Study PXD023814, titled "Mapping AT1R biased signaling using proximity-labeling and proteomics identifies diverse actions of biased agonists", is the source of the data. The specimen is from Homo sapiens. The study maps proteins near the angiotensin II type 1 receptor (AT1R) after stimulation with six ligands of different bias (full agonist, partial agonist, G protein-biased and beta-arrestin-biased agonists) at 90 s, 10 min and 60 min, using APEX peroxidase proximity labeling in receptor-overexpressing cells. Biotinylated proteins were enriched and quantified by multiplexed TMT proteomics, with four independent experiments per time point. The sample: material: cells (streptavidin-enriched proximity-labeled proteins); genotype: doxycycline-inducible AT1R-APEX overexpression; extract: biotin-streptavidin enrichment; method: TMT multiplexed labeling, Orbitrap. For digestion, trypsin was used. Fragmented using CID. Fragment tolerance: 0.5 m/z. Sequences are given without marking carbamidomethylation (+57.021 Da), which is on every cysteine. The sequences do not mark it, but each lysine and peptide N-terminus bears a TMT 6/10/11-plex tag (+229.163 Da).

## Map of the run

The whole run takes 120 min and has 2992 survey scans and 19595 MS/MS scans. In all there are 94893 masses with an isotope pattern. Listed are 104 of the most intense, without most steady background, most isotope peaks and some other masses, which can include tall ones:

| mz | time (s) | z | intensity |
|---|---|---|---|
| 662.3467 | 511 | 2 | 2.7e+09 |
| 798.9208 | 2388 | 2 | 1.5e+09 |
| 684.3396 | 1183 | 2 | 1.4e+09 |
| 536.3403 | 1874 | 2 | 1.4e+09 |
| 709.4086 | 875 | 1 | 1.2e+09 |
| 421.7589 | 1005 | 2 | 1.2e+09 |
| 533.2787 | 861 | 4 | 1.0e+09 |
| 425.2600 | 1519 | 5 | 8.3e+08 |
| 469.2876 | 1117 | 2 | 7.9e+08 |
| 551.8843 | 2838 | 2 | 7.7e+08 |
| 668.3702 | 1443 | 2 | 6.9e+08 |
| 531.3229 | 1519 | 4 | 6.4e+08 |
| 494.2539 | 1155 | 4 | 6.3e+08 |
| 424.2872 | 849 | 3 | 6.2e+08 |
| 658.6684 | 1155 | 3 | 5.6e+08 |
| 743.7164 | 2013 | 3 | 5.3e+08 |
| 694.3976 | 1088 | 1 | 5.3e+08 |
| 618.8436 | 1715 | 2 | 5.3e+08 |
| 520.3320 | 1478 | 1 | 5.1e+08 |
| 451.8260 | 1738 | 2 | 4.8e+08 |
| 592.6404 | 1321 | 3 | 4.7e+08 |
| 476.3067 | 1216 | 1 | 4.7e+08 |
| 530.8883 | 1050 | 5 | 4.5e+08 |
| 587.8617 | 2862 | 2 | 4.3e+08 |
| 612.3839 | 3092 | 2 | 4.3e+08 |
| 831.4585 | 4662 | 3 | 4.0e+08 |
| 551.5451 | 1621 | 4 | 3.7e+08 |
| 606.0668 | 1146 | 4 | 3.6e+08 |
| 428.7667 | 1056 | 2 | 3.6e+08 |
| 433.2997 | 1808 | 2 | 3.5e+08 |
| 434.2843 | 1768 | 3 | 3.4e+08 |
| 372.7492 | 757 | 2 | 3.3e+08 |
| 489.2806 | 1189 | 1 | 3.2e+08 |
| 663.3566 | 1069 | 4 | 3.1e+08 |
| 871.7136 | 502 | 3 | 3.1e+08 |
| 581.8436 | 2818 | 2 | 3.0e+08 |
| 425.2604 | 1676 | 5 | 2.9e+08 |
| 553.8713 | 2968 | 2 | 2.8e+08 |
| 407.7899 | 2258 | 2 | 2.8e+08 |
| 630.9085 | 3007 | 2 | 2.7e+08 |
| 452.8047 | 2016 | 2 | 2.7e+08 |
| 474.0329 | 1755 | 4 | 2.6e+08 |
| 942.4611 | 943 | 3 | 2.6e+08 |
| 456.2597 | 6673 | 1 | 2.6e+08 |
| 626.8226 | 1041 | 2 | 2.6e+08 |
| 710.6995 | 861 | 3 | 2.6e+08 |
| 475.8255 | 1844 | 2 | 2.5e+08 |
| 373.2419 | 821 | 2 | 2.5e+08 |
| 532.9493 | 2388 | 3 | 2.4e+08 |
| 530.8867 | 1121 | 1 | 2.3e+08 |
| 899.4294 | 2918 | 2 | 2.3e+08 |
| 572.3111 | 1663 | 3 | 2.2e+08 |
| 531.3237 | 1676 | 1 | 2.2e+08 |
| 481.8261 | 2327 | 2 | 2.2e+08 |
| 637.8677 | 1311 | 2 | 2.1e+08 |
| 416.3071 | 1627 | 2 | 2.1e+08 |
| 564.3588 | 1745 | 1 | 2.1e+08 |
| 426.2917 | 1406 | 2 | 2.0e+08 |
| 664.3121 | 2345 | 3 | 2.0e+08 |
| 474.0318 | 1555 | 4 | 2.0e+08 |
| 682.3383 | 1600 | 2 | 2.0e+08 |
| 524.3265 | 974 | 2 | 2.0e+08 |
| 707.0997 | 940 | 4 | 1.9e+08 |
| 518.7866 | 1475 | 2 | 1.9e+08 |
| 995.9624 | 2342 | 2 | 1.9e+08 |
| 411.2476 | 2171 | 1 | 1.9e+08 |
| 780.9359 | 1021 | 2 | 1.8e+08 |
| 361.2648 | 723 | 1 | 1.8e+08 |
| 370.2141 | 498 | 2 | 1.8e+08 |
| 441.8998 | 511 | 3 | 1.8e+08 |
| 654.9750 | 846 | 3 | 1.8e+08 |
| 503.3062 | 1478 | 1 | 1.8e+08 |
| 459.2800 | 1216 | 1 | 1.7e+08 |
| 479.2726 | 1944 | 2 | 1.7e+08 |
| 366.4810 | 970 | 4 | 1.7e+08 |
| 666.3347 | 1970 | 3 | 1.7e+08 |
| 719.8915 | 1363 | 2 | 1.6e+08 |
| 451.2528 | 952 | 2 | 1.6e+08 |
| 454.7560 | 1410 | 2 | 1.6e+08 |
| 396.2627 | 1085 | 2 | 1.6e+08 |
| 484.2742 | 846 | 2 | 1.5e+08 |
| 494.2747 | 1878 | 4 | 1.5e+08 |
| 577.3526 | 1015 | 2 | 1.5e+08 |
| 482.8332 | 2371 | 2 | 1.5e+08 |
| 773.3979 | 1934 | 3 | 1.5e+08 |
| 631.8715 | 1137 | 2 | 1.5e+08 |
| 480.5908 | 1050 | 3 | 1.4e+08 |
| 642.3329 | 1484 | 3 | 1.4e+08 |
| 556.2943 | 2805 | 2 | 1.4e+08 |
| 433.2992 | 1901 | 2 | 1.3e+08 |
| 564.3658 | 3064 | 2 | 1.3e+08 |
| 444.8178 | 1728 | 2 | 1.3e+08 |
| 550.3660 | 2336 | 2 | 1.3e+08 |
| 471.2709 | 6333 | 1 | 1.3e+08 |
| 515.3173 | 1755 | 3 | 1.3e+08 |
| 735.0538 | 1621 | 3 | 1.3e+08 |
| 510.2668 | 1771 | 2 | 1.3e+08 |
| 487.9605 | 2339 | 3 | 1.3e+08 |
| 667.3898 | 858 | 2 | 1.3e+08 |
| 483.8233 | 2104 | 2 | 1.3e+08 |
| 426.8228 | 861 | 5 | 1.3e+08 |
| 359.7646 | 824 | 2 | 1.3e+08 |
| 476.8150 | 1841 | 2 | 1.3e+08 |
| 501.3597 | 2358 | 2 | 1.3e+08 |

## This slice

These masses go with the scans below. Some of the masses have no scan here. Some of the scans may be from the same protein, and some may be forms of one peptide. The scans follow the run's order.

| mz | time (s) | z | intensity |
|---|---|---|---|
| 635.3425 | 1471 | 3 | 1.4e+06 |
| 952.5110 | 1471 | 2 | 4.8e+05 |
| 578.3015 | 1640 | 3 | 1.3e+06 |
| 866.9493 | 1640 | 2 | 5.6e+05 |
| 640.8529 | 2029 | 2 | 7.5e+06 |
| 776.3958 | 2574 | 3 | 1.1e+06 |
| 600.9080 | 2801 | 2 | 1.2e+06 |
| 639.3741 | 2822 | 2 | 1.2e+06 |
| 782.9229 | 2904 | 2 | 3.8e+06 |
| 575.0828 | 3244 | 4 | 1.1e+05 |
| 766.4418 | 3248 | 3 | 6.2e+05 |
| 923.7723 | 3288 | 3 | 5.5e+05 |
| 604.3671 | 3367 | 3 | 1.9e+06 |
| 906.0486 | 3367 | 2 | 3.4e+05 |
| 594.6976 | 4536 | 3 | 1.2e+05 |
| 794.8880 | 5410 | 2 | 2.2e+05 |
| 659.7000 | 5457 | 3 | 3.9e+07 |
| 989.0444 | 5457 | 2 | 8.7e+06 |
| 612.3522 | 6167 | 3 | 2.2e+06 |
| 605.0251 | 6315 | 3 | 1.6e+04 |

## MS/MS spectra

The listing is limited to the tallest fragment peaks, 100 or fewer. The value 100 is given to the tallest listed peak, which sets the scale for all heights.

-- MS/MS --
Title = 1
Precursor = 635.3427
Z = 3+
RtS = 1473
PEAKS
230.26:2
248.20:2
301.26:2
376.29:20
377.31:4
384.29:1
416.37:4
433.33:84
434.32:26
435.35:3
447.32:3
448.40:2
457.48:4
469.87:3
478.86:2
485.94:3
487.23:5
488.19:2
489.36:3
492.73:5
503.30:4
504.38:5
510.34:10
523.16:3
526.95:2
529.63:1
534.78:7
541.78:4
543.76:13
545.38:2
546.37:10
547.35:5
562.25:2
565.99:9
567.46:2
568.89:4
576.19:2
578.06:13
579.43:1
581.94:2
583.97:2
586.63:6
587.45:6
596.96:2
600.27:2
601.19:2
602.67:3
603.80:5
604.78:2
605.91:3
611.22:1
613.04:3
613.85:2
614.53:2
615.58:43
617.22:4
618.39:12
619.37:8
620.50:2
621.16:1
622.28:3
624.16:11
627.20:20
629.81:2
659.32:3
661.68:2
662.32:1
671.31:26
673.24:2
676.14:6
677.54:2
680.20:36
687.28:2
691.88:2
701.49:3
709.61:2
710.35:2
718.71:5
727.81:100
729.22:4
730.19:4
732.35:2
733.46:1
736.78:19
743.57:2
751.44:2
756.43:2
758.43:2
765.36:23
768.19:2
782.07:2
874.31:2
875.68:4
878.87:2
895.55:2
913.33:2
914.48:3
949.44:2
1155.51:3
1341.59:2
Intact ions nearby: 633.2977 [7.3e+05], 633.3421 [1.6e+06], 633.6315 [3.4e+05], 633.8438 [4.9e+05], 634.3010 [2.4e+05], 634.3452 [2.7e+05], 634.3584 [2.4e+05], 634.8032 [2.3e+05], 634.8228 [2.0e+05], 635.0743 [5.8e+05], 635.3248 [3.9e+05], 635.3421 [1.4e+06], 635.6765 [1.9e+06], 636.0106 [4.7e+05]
Putative peptide: ADAGPSGQGDSVSIGK (firm, 99%)
Matched peaks:
376.29: y1
377.31: y1+i
433.33: y2
434.32: y2+i
457.48: b8²⁺
485.94: b9²⁺
487.23: b3
488.19: b3+i
546.37: y3
578.06: b11-H2O²⁺
627.20: b12-H2O²⁺
671.31: b13-H2O²⁺ or b13-NH3²⁺
680.20: b13²⁺
727.81: b14-H2O²⁺
736.78: b14²⁺ or y14-NH3²⁺
765.36: b15²⁺
913.33: b8

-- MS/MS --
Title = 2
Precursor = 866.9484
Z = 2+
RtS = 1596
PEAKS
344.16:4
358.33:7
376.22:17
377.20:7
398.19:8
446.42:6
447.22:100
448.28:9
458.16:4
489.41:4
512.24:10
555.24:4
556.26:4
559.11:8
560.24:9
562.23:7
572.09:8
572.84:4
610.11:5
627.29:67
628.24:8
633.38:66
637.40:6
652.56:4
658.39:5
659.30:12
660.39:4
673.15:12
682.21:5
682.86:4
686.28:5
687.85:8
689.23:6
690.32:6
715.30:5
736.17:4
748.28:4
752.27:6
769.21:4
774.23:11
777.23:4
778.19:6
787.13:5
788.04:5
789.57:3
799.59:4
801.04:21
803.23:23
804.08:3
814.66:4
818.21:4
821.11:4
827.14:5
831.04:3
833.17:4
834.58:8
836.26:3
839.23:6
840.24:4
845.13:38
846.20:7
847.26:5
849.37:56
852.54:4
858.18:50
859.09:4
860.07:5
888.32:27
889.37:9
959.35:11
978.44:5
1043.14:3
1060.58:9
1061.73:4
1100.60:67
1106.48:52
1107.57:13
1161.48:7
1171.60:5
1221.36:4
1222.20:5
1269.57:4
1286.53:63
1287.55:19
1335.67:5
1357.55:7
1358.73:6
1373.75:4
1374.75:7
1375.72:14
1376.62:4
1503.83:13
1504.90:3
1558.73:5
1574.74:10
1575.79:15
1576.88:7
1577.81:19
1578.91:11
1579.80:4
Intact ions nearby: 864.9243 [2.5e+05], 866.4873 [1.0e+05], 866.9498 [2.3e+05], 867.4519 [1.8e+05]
Putative peptide: PANDFNPDADAK (firm, 99%)
Matched peaks:
376.22: y1
398.19: b2
447.22: y2
448.28: y2+i
512.24: b3
562.23: y3
627.29: b4
628.24: b4+i
633.38: y4
659.30: y10-H2O²⁺
748.28: y5
774.23: b5
858.18: precursor-H2O²⁺
888.32: b6
889.37: b6+i
959.35: y7
1100.60: b8
1106.48: y8
1107.57: y8+i
1171.60: b9
1269.57: b10-NH3
1286.53: b10
1287.55: b10+i
1335.67: y10
1357.55: b11
1358.73: b11+i

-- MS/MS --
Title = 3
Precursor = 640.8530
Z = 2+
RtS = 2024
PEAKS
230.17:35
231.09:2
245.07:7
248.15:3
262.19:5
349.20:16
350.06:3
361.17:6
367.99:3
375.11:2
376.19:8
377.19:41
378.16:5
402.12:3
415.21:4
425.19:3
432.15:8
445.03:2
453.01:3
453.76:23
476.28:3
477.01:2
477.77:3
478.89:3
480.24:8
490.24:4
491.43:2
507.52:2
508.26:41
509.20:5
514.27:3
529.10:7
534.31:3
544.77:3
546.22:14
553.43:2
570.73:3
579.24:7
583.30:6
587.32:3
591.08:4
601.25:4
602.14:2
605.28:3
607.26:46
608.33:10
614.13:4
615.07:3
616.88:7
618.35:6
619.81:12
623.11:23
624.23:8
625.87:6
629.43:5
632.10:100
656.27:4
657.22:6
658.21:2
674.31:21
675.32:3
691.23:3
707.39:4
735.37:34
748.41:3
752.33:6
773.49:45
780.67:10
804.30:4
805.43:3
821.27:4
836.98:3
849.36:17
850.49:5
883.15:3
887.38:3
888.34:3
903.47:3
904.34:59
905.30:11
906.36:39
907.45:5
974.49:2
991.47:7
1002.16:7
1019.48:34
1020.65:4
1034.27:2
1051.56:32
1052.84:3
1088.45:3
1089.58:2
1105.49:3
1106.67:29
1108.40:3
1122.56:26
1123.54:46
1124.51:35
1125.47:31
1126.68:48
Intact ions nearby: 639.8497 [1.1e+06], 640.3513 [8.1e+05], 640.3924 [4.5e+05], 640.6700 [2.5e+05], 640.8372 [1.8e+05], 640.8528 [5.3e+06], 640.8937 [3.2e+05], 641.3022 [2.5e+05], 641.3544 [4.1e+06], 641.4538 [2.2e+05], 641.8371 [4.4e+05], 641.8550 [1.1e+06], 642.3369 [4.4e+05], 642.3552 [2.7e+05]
Putative peptide: FMVQNGLSR (firm, 99%)
Matched peaks:
245.07: y2-NH3
262.19: y2
349.20: a1
375.11: y3
377.19: b1
378.16: b1+i
415.21: y4-NH3
432.15: y4
480.24: a2
490.24: b2-H2O
508.26: b2
509.20: b2+i
546.22: y5
579.24: a3
607.26: b3
608.33: b3+i
632.10: precursor-H2O²⁺
656.27: y6-H2O
674.31: y6
675.32: y6+i
707.39: a4
735.37: b4
773.49: y7
849.36: b5
850.49: b5+i
887.38: y8-NH3
888.34: b6-H2O
904.34: y8
905.30: y8+i
906.36: b6
907.45: b6+i
1019.48: b7
1020.65: b7+i
1088.45: b8-H2O
1106.67: b8

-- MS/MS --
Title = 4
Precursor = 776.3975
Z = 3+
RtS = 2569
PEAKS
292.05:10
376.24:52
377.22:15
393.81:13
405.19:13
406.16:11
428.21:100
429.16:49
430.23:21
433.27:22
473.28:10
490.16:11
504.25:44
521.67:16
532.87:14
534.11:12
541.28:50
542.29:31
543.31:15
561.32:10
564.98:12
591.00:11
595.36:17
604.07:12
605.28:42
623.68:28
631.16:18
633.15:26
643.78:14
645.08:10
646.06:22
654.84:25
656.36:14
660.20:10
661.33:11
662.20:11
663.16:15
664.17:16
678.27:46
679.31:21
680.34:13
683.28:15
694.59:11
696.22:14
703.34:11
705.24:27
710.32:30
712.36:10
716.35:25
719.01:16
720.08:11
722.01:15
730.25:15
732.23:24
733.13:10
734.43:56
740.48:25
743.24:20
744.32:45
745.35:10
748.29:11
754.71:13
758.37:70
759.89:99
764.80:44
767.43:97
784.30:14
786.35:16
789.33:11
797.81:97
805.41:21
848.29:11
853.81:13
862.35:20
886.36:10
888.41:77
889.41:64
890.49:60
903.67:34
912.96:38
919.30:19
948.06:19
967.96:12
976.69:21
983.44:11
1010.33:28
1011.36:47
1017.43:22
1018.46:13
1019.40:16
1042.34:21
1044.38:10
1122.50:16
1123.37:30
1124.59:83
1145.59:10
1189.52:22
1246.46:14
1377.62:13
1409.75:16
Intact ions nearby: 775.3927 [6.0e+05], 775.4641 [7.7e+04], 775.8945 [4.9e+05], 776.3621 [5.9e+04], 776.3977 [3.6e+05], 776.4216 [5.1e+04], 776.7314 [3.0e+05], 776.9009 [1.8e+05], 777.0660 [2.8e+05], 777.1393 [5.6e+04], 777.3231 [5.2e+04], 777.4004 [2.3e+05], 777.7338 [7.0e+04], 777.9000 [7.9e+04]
Putative peptide: SGYQGETDLNDAITEAGK (good, 90%)
Matched peaks:
376.24: y1
377.22: y1+i
433.27: y2
504.25: y3
591.00: b9²⁺
631.16: y10²⁺
633.15: y4
705.24: b11²⁺ or b5-NH3
716.35: y5-H2O
734.43: y5
797.81: b13²⁺
903.67: b15-H2O²⁺
948.06: b16²⁺
976.69: b17²⁺
1409.75: b11

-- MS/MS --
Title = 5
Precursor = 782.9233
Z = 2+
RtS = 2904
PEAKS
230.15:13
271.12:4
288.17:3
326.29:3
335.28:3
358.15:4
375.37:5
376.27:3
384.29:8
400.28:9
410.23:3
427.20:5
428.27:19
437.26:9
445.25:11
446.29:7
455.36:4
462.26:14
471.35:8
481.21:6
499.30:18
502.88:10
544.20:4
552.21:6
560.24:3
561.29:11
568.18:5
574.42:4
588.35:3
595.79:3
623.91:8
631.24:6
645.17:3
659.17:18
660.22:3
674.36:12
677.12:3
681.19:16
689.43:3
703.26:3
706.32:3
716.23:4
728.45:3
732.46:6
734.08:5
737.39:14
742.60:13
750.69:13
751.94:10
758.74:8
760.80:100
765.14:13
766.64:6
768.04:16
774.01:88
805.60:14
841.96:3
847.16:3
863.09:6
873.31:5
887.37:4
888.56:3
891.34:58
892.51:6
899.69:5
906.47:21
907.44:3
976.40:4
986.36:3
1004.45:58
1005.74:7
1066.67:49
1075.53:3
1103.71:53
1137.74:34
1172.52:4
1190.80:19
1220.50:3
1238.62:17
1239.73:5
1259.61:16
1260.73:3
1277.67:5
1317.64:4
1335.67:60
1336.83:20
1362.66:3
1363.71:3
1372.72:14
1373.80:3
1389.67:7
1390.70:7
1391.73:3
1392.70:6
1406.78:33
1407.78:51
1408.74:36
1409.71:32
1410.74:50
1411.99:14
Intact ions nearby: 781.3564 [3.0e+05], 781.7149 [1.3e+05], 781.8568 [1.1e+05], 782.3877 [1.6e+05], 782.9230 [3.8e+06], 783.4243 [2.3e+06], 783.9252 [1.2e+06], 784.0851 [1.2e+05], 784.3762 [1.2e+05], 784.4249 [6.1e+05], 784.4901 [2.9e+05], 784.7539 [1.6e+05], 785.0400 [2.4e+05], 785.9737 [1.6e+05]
Putative peptide: PTACTMLVSSLR (firm, 99%)
Matched peaks:
271.12: y2-NH3
288.17: y2
358.15: y3-NH3
375.37: y3
400.28: a2
410.23: b2-H2O
428.27: b2
462.26: y4
471.35: a3
481.21: b3-H2O
499.30: b3
561.29: y5
659.17: b4
660.22: b4+i
674.36: y6
732.46: a5
774.01: precursor-H2O²⁺
805.60: y7
891.34: b6
892.51: b6+i
906.47: y8
907.44: y8+i
1004.45: b7
1066.67: y9
1103.71: b8
1137.74: y10
1172.52: b9-H2O
1190.80: b9
1238.62: y11
1239.73: y11+i
1259.61: b10-H2O
1260.73: b10-H2O+i
1277.67: b10
1372.72: b11-H2O
1373.80: b11-H2O+i
1390.70: b11
1391.73: b11+i

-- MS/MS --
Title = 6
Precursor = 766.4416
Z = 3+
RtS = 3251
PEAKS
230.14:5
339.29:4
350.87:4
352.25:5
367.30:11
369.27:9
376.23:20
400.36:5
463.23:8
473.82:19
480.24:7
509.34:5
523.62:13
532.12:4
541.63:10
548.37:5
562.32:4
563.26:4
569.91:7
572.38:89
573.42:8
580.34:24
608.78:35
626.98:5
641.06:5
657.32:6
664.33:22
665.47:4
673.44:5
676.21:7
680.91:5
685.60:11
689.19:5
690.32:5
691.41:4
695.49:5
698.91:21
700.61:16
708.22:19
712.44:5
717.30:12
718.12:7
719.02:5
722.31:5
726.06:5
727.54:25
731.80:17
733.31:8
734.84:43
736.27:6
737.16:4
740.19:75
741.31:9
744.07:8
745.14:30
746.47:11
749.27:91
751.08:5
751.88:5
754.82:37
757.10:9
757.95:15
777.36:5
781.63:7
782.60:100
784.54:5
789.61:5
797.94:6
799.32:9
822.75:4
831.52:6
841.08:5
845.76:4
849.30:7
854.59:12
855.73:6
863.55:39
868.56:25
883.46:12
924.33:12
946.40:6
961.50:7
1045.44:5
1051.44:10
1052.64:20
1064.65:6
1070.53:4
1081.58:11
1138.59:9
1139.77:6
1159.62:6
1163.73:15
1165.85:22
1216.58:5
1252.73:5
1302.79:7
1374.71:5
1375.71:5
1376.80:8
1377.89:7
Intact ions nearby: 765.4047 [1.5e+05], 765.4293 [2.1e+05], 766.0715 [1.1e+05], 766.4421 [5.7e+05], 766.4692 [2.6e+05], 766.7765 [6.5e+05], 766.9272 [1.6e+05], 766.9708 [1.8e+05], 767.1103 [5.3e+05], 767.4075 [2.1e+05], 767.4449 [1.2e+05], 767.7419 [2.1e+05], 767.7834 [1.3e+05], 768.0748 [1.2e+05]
Putative peptide: YLGHVM[+15.9949]VNGPTTPIPVK (firm, 99%)
Matched peaks:
376.23: y1
473.82: b6²⁺
523.62: b7²⁺
541.63: y8²⁺
569.91: y9²⁺
572.38: y3
573.42: y3+i
580.34: b8²⁺
608.78: b9²⁺
626.98: y10²⁺
657.32: b10²⁺
685.60: y4
698.91: b11-H2O²⁺
700.61: b4
708.22: b11²⁺
782.60: y5
799.32: b5 or y13²⁺
854.59: b14-H2O²⁺
863.55: b14²⁺
883.46: y6
946.40: b6
961.50: b16²⁺
1045.44: b7
1081.58: y8
1138.59: y9
1139.77: y9+i
1159.62: b8
1216.58: b9
1252.73: y10

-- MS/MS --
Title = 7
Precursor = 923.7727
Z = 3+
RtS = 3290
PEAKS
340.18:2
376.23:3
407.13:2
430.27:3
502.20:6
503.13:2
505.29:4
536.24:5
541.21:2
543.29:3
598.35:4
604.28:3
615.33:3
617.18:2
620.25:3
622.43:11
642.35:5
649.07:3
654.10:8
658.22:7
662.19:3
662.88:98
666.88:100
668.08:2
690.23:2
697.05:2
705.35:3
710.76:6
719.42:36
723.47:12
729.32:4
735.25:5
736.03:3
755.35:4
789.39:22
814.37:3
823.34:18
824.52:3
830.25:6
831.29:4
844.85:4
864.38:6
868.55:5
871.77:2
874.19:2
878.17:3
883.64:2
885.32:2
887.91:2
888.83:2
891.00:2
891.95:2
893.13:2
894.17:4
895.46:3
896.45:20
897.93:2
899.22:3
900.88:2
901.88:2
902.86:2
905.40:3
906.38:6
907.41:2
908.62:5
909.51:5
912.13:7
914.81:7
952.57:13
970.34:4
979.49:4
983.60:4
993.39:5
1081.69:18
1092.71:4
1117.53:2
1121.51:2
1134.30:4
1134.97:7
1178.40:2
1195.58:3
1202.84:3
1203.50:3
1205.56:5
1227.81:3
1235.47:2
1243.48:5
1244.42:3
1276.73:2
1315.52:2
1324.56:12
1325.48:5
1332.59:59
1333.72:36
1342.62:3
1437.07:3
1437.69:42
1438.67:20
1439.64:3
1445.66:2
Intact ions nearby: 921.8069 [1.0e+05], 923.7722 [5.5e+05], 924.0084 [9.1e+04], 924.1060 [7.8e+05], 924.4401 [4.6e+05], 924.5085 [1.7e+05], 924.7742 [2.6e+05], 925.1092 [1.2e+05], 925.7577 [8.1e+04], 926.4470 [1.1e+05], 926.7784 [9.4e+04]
Putative peptide: SGNSDVYENEIPGGQYTNLHFQA (firm, 99%)
Matched peaks:
502.20: y4
503.13: y4+i
615.33: y5
662.88: b10²⁺
666.88: y12²⁺
690.23: b5
719.42: b11²⁺
723.47: y13²⁺
729.32: y6
789.39: b6
844.85: y15²⁺
952.57: b7
993.39: y8
1121.51: y9
1195.58: b9
1235.47: y11
1276.73: b21²⁺
1324.56: b10
1325.48: b10+i
1332.59: y12
1333.72: y12+i
1437.69: b11
1438.67: b11+i
1445.66: y13

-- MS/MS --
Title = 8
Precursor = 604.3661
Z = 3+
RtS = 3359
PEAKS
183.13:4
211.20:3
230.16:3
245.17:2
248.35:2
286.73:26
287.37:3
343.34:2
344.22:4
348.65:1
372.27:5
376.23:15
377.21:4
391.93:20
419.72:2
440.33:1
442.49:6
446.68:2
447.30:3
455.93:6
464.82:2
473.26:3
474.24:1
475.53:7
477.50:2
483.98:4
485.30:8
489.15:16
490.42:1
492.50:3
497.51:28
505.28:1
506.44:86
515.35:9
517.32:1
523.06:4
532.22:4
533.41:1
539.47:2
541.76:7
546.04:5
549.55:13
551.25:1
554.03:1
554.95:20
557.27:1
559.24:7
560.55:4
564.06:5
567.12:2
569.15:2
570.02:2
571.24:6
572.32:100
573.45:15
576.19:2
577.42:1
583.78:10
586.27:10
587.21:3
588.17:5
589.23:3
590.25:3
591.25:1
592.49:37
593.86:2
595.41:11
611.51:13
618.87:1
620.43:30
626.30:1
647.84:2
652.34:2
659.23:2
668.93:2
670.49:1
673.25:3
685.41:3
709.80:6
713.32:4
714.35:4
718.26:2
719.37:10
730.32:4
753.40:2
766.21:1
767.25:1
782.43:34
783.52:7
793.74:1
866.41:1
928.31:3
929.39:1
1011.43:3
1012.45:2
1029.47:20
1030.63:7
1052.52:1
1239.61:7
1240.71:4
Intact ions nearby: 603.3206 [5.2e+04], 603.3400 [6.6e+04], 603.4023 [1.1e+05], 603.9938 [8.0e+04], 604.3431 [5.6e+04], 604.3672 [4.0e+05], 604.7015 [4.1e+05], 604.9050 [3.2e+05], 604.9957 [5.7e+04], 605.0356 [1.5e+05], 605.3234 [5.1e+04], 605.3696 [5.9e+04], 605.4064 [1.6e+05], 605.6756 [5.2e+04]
Relative to scan 6, the neutral mass is about 486.23 Da lighter. Shared peaks include scan 6's y1, y3, y4, y5 and y9²⁺. Moved by the same mass, divided by the ion's charge: that scan's b7 to 559.24 (b3 here), b8 to 673.25 (b4 here), b9 to 730.32 (b5 here), b11²⁺ to 464.82 (b7²⁺ here), b14²⁺ to 620.43 (b10²⁺ here).
Putative peptide: VMVNGPTTPIPVK (firm, 99%)
Matched peaks:
286.73: y3²⁺
376.23: y1
377.21: y1+i
391.93: y5²⁺
464.82: b7²⁺
506.44: b8-H2O²⁺
515.35: b8²⁺
554.95: b9-H2O²⁺
559.24: b3
570.02: y9²⁺
572.32: y3
573.45: y3+i
611.51: b10-H2O²⁺
620.43: b10²⁺
668.93: b11²⁺
673.25: b4
685.41: y4
713.32: b5-NH3
730.32: b5
782.43: y5
783.52: y5+i
1011.43: b8-H2O
1029.47: b8
1030.63: b8+i
1239.61: b10
1240.71: b10+i

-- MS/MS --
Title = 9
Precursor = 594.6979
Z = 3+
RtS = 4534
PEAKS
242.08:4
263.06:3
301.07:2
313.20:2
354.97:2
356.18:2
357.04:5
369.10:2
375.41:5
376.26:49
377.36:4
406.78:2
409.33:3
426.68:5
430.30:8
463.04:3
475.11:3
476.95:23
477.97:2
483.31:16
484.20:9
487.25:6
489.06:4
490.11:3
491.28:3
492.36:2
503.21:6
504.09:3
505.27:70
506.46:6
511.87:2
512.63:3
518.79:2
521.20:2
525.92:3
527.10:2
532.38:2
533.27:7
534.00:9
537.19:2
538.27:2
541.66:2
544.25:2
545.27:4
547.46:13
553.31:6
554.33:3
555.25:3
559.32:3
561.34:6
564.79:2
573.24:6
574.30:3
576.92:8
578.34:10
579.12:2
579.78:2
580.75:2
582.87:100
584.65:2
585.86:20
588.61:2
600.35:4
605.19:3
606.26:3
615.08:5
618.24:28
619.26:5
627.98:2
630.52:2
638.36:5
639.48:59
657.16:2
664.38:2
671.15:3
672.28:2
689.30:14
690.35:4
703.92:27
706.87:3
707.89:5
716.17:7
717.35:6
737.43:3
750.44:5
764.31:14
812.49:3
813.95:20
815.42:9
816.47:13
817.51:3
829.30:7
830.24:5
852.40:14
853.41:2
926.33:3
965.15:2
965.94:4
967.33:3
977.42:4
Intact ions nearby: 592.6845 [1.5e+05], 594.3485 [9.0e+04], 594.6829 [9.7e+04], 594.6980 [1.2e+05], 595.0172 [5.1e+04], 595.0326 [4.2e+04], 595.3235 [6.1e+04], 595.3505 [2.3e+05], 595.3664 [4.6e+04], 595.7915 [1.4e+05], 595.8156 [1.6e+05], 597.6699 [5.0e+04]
Putative peptide: SLPPLDLQALEK (firm, 99%)
Matched peaks:
376.26: y1
377.36: y1+i
430.30: b2
483.31: b7²⁺
505.27: y2
506.46: y2+i
547.46: b8²⁺
582.87: b9²⁺
618.24: y3
619.26: y3+i
639.48: b10²⁺
689.30: y4
690.35: y4+i
703.92: b11²⁺
737.43: b5
852.40: b6
853.41: b6+i

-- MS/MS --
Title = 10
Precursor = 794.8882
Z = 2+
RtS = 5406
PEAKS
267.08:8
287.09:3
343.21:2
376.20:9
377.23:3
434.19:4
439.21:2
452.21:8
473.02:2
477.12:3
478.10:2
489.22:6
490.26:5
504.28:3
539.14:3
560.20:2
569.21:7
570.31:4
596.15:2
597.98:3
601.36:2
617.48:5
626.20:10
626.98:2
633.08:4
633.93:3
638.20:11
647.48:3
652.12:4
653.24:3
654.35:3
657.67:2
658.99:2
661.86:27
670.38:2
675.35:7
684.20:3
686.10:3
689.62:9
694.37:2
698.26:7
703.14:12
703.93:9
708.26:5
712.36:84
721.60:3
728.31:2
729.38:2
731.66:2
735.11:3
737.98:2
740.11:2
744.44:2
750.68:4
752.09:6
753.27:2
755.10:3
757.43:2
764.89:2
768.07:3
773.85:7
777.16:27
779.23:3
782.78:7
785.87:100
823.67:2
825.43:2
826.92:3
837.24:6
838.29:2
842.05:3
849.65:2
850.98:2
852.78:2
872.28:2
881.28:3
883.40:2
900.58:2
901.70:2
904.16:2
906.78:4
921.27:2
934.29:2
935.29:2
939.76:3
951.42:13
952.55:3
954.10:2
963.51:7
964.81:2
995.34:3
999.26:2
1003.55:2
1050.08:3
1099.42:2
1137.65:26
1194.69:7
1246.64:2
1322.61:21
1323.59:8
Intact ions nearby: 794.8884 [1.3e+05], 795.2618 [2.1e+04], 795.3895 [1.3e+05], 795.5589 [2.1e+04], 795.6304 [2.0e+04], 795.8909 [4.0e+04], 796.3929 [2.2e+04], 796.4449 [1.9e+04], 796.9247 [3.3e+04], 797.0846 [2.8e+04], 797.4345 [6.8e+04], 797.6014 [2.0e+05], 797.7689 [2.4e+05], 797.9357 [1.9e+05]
Putative peptide: LFSMENWGGATF (firm, 99%)
Matched peaks:
267.08: y2
343.21: b1
434.19: y5-H2O
452.21: y5
638.20: y6
708.26: b4
785.87: precursor-H2O²⁺
881.28: y8
951.42: b6
952.55: b6+i
995.34: y9-NH3
1099.42: y10
1137.65: b7
1322.61: b10
1323.59: b10+i

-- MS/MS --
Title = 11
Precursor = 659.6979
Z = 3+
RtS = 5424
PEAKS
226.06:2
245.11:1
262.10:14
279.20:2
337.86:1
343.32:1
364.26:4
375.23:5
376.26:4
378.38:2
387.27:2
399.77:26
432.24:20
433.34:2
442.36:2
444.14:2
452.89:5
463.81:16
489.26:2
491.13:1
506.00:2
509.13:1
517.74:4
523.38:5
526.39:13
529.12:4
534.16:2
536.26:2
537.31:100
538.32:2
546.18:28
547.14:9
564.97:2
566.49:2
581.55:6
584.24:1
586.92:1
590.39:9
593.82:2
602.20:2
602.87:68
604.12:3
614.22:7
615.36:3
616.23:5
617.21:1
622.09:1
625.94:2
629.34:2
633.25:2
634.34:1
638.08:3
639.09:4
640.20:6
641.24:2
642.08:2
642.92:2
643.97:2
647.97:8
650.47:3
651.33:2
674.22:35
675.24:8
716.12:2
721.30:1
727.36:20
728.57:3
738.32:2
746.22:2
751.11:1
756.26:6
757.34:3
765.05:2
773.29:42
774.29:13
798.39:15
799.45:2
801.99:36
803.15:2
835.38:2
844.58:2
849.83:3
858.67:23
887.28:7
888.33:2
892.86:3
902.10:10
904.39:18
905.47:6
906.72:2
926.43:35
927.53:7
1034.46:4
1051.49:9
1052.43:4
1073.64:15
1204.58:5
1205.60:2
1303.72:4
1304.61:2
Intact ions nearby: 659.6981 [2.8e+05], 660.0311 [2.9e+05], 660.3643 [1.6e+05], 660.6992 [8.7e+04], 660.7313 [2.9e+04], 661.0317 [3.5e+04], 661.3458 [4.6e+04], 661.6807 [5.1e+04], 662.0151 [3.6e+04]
Against scan 3, this peptide measures about 696.38 Da heavier. Shared peaks include scan 3's y2, y3, y4, y5, y6, y7 and y8. Moved by the same mass: scan 3's b1 to 1073.64 (b8 here), b2 to 1204.58 (b9 here), b3 to 1303.72 (b10 here).
Putative peptide: IVGDLAQFMVQNGLSR (firm, 99%)
Matched peaks:
262.10: y2
375.23: y3
399.77: b6²⁺
432.24: y4
433.34: y4+i
442.36: b2
452.89: y8²⁺
463.81: b7²⁺
526.39: y9²⁺
537.31: b8²⁺
546.18: y5
547.14: y5+i
590.39: y10²⁺
593.82: b9-H2O²⁺
602.87: b9²⁺
614.22: b4
615.36: b4+i
674.22: y6
675.24: y6+i
727.36: b5
756.26: y7-NH3
757.34: y7-NH3+i
773.29: y7
774.29: y7+i
798.39: b6
799.45: b6+i
801.99: b13²⁺
858.67: b14²⁺
892.86: b15-H2O²⁺
902.10: b15²⁺
904.39: y8
905.47: y8+i
926.43: b7
927.53: b7+i
1034.46: y9-NH3
1051.49: y9
1052.43: y9+i
1073.64: b8
1204.58: b9
1205.60: b9+i
1303.72: b10
1304.61: b10+i

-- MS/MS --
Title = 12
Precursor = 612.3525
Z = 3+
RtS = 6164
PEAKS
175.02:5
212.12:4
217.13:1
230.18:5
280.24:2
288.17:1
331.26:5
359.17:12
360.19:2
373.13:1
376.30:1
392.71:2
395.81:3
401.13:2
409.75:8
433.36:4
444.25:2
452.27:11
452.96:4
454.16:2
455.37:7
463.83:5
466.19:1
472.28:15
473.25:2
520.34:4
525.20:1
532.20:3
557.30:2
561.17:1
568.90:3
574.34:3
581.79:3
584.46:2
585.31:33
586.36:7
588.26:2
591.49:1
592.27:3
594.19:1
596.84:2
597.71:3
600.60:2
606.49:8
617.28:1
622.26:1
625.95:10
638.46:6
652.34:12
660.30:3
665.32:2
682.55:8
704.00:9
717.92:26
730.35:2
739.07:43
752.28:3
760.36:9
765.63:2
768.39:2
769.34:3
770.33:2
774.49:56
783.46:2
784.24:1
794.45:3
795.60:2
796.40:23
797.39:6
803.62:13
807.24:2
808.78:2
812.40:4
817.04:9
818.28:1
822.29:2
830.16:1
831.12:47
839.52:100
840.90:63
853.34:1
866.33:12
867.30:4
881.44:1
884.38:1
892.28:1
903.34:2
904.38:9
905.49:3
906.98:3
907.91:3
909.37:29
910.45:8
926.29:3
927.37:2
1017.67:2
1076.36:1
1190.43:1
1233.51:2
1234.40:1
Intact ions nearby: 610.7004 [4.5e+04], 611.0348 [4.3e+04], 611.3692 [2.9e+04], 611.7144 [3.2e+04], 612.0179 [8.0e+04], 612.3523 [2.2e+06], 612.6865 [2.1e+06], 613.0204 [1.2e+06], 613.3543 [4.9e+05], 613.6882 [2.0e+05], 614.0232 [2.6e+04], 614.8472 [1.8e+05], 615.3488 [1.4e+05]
Putative peptide: not identified

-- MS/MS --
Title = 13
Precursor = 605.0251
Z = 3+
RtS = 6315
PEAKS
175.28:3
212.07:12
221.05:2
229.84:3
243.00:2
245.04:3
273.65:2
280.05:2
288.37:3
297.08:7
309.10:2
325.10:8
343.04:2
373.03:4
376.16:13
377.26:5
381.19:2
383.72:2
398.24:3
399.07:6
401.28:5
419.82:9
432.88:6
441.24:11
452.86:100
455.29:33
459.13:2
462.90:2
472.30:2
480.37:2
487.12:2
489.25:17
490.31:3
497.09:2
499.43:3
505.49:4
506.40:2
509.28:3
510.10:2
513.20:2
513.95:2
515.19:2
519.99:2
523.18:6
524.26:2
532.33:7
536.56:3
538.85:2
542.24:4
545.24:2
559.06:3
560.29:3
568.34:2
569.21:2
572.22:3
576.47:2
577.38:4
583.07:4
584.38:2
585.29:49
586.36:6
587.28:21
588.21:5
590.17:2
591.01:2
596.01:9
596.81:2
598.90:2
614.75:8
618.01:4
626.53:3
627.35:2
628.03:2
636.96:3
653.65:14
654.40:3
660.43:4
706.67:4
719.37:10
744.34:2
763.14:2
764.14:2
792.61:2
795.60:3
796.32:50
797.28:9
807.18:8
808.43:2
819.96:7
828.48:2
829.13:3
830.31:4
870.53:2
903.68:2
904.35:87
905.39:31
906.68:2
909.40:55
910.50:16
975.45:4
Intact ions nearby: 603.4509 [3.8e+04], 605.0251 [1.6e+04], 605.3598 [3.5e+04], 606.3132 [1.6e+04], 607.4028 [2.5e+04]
Putative peptide: ELIPNIPFQMLLR (firm, 99%)
Matched peaks:
452.86: y7²⁺
455.29: b6²⁺
585.29: b3
586.36: b3+i
614.75: y10²⁺
796.32: b5
797.28: b5+i
904.35: y7
905.39: y7+i
909.40: b6
910.50: b6+i

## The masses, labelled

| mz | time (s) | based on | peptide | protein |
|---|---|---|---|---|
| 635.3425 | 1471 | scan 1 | ADAGPSGQGDSVSIGK | GPRIN1 |
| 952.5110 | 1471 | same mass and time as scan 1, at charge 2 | ADAGPSGQGDSVSIGK | GPRIN1 |
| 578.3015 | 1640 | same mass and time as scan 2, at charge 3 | PANDFNPDADAK | ANXA6 |
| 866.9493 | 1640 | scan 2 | PANDFNPDADAK | ANXA6 |
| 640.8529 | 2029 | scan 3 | FMVQNGLSR | PC |
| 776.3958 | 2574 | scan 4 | SGYQGETDLNDAITEAGK | SNX9 |
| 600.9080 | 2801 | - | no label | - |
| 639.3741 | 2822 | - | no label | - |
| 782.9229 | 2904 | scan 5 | PTACTMLVSSLR | PC |
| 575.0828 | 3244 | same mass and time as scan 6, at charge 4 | YLGHVM[+15.9949]VNGPTTPIPVK | PC |
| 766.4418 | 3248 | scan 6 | YLGHVM[+15.9949]VNGPTTPIPVK | PC |
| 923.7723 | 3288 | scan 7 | SGNSDVYENEIPGGQYTNLHFQA | PC |
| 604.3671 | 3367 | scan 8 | VMVNGPTTPIPVK | PC |
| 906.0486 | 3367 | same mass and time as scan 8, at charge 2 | VMVNGPTTPIPVK | PC |
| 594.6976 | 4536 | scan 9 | SLPPLDLQALEK | PC |
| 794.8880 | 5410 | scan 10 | LFSMENWGGATF | PC |
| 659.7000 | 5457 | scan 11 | IVGDLAQFMVQNGLSR | PC |
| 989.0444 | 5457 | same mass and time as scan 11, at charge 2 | IVGDLAQFMVQNGLSR | PC |
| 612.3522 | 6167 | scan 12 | no label | - |
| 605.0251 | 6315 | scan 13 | ELIPNIPFQMLLR | PC |

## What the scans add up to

- Scans 3, 5, 6, 7, 8, 9, 10, 11 and 13: 9 peptides of Pyruvate carboxylase, mitochondrial (PC, P11498). These scans cover residues 503-519, 601-612, 632-644, 749-760, 856-878, 913-928 and 981-992 of its 1178 residues.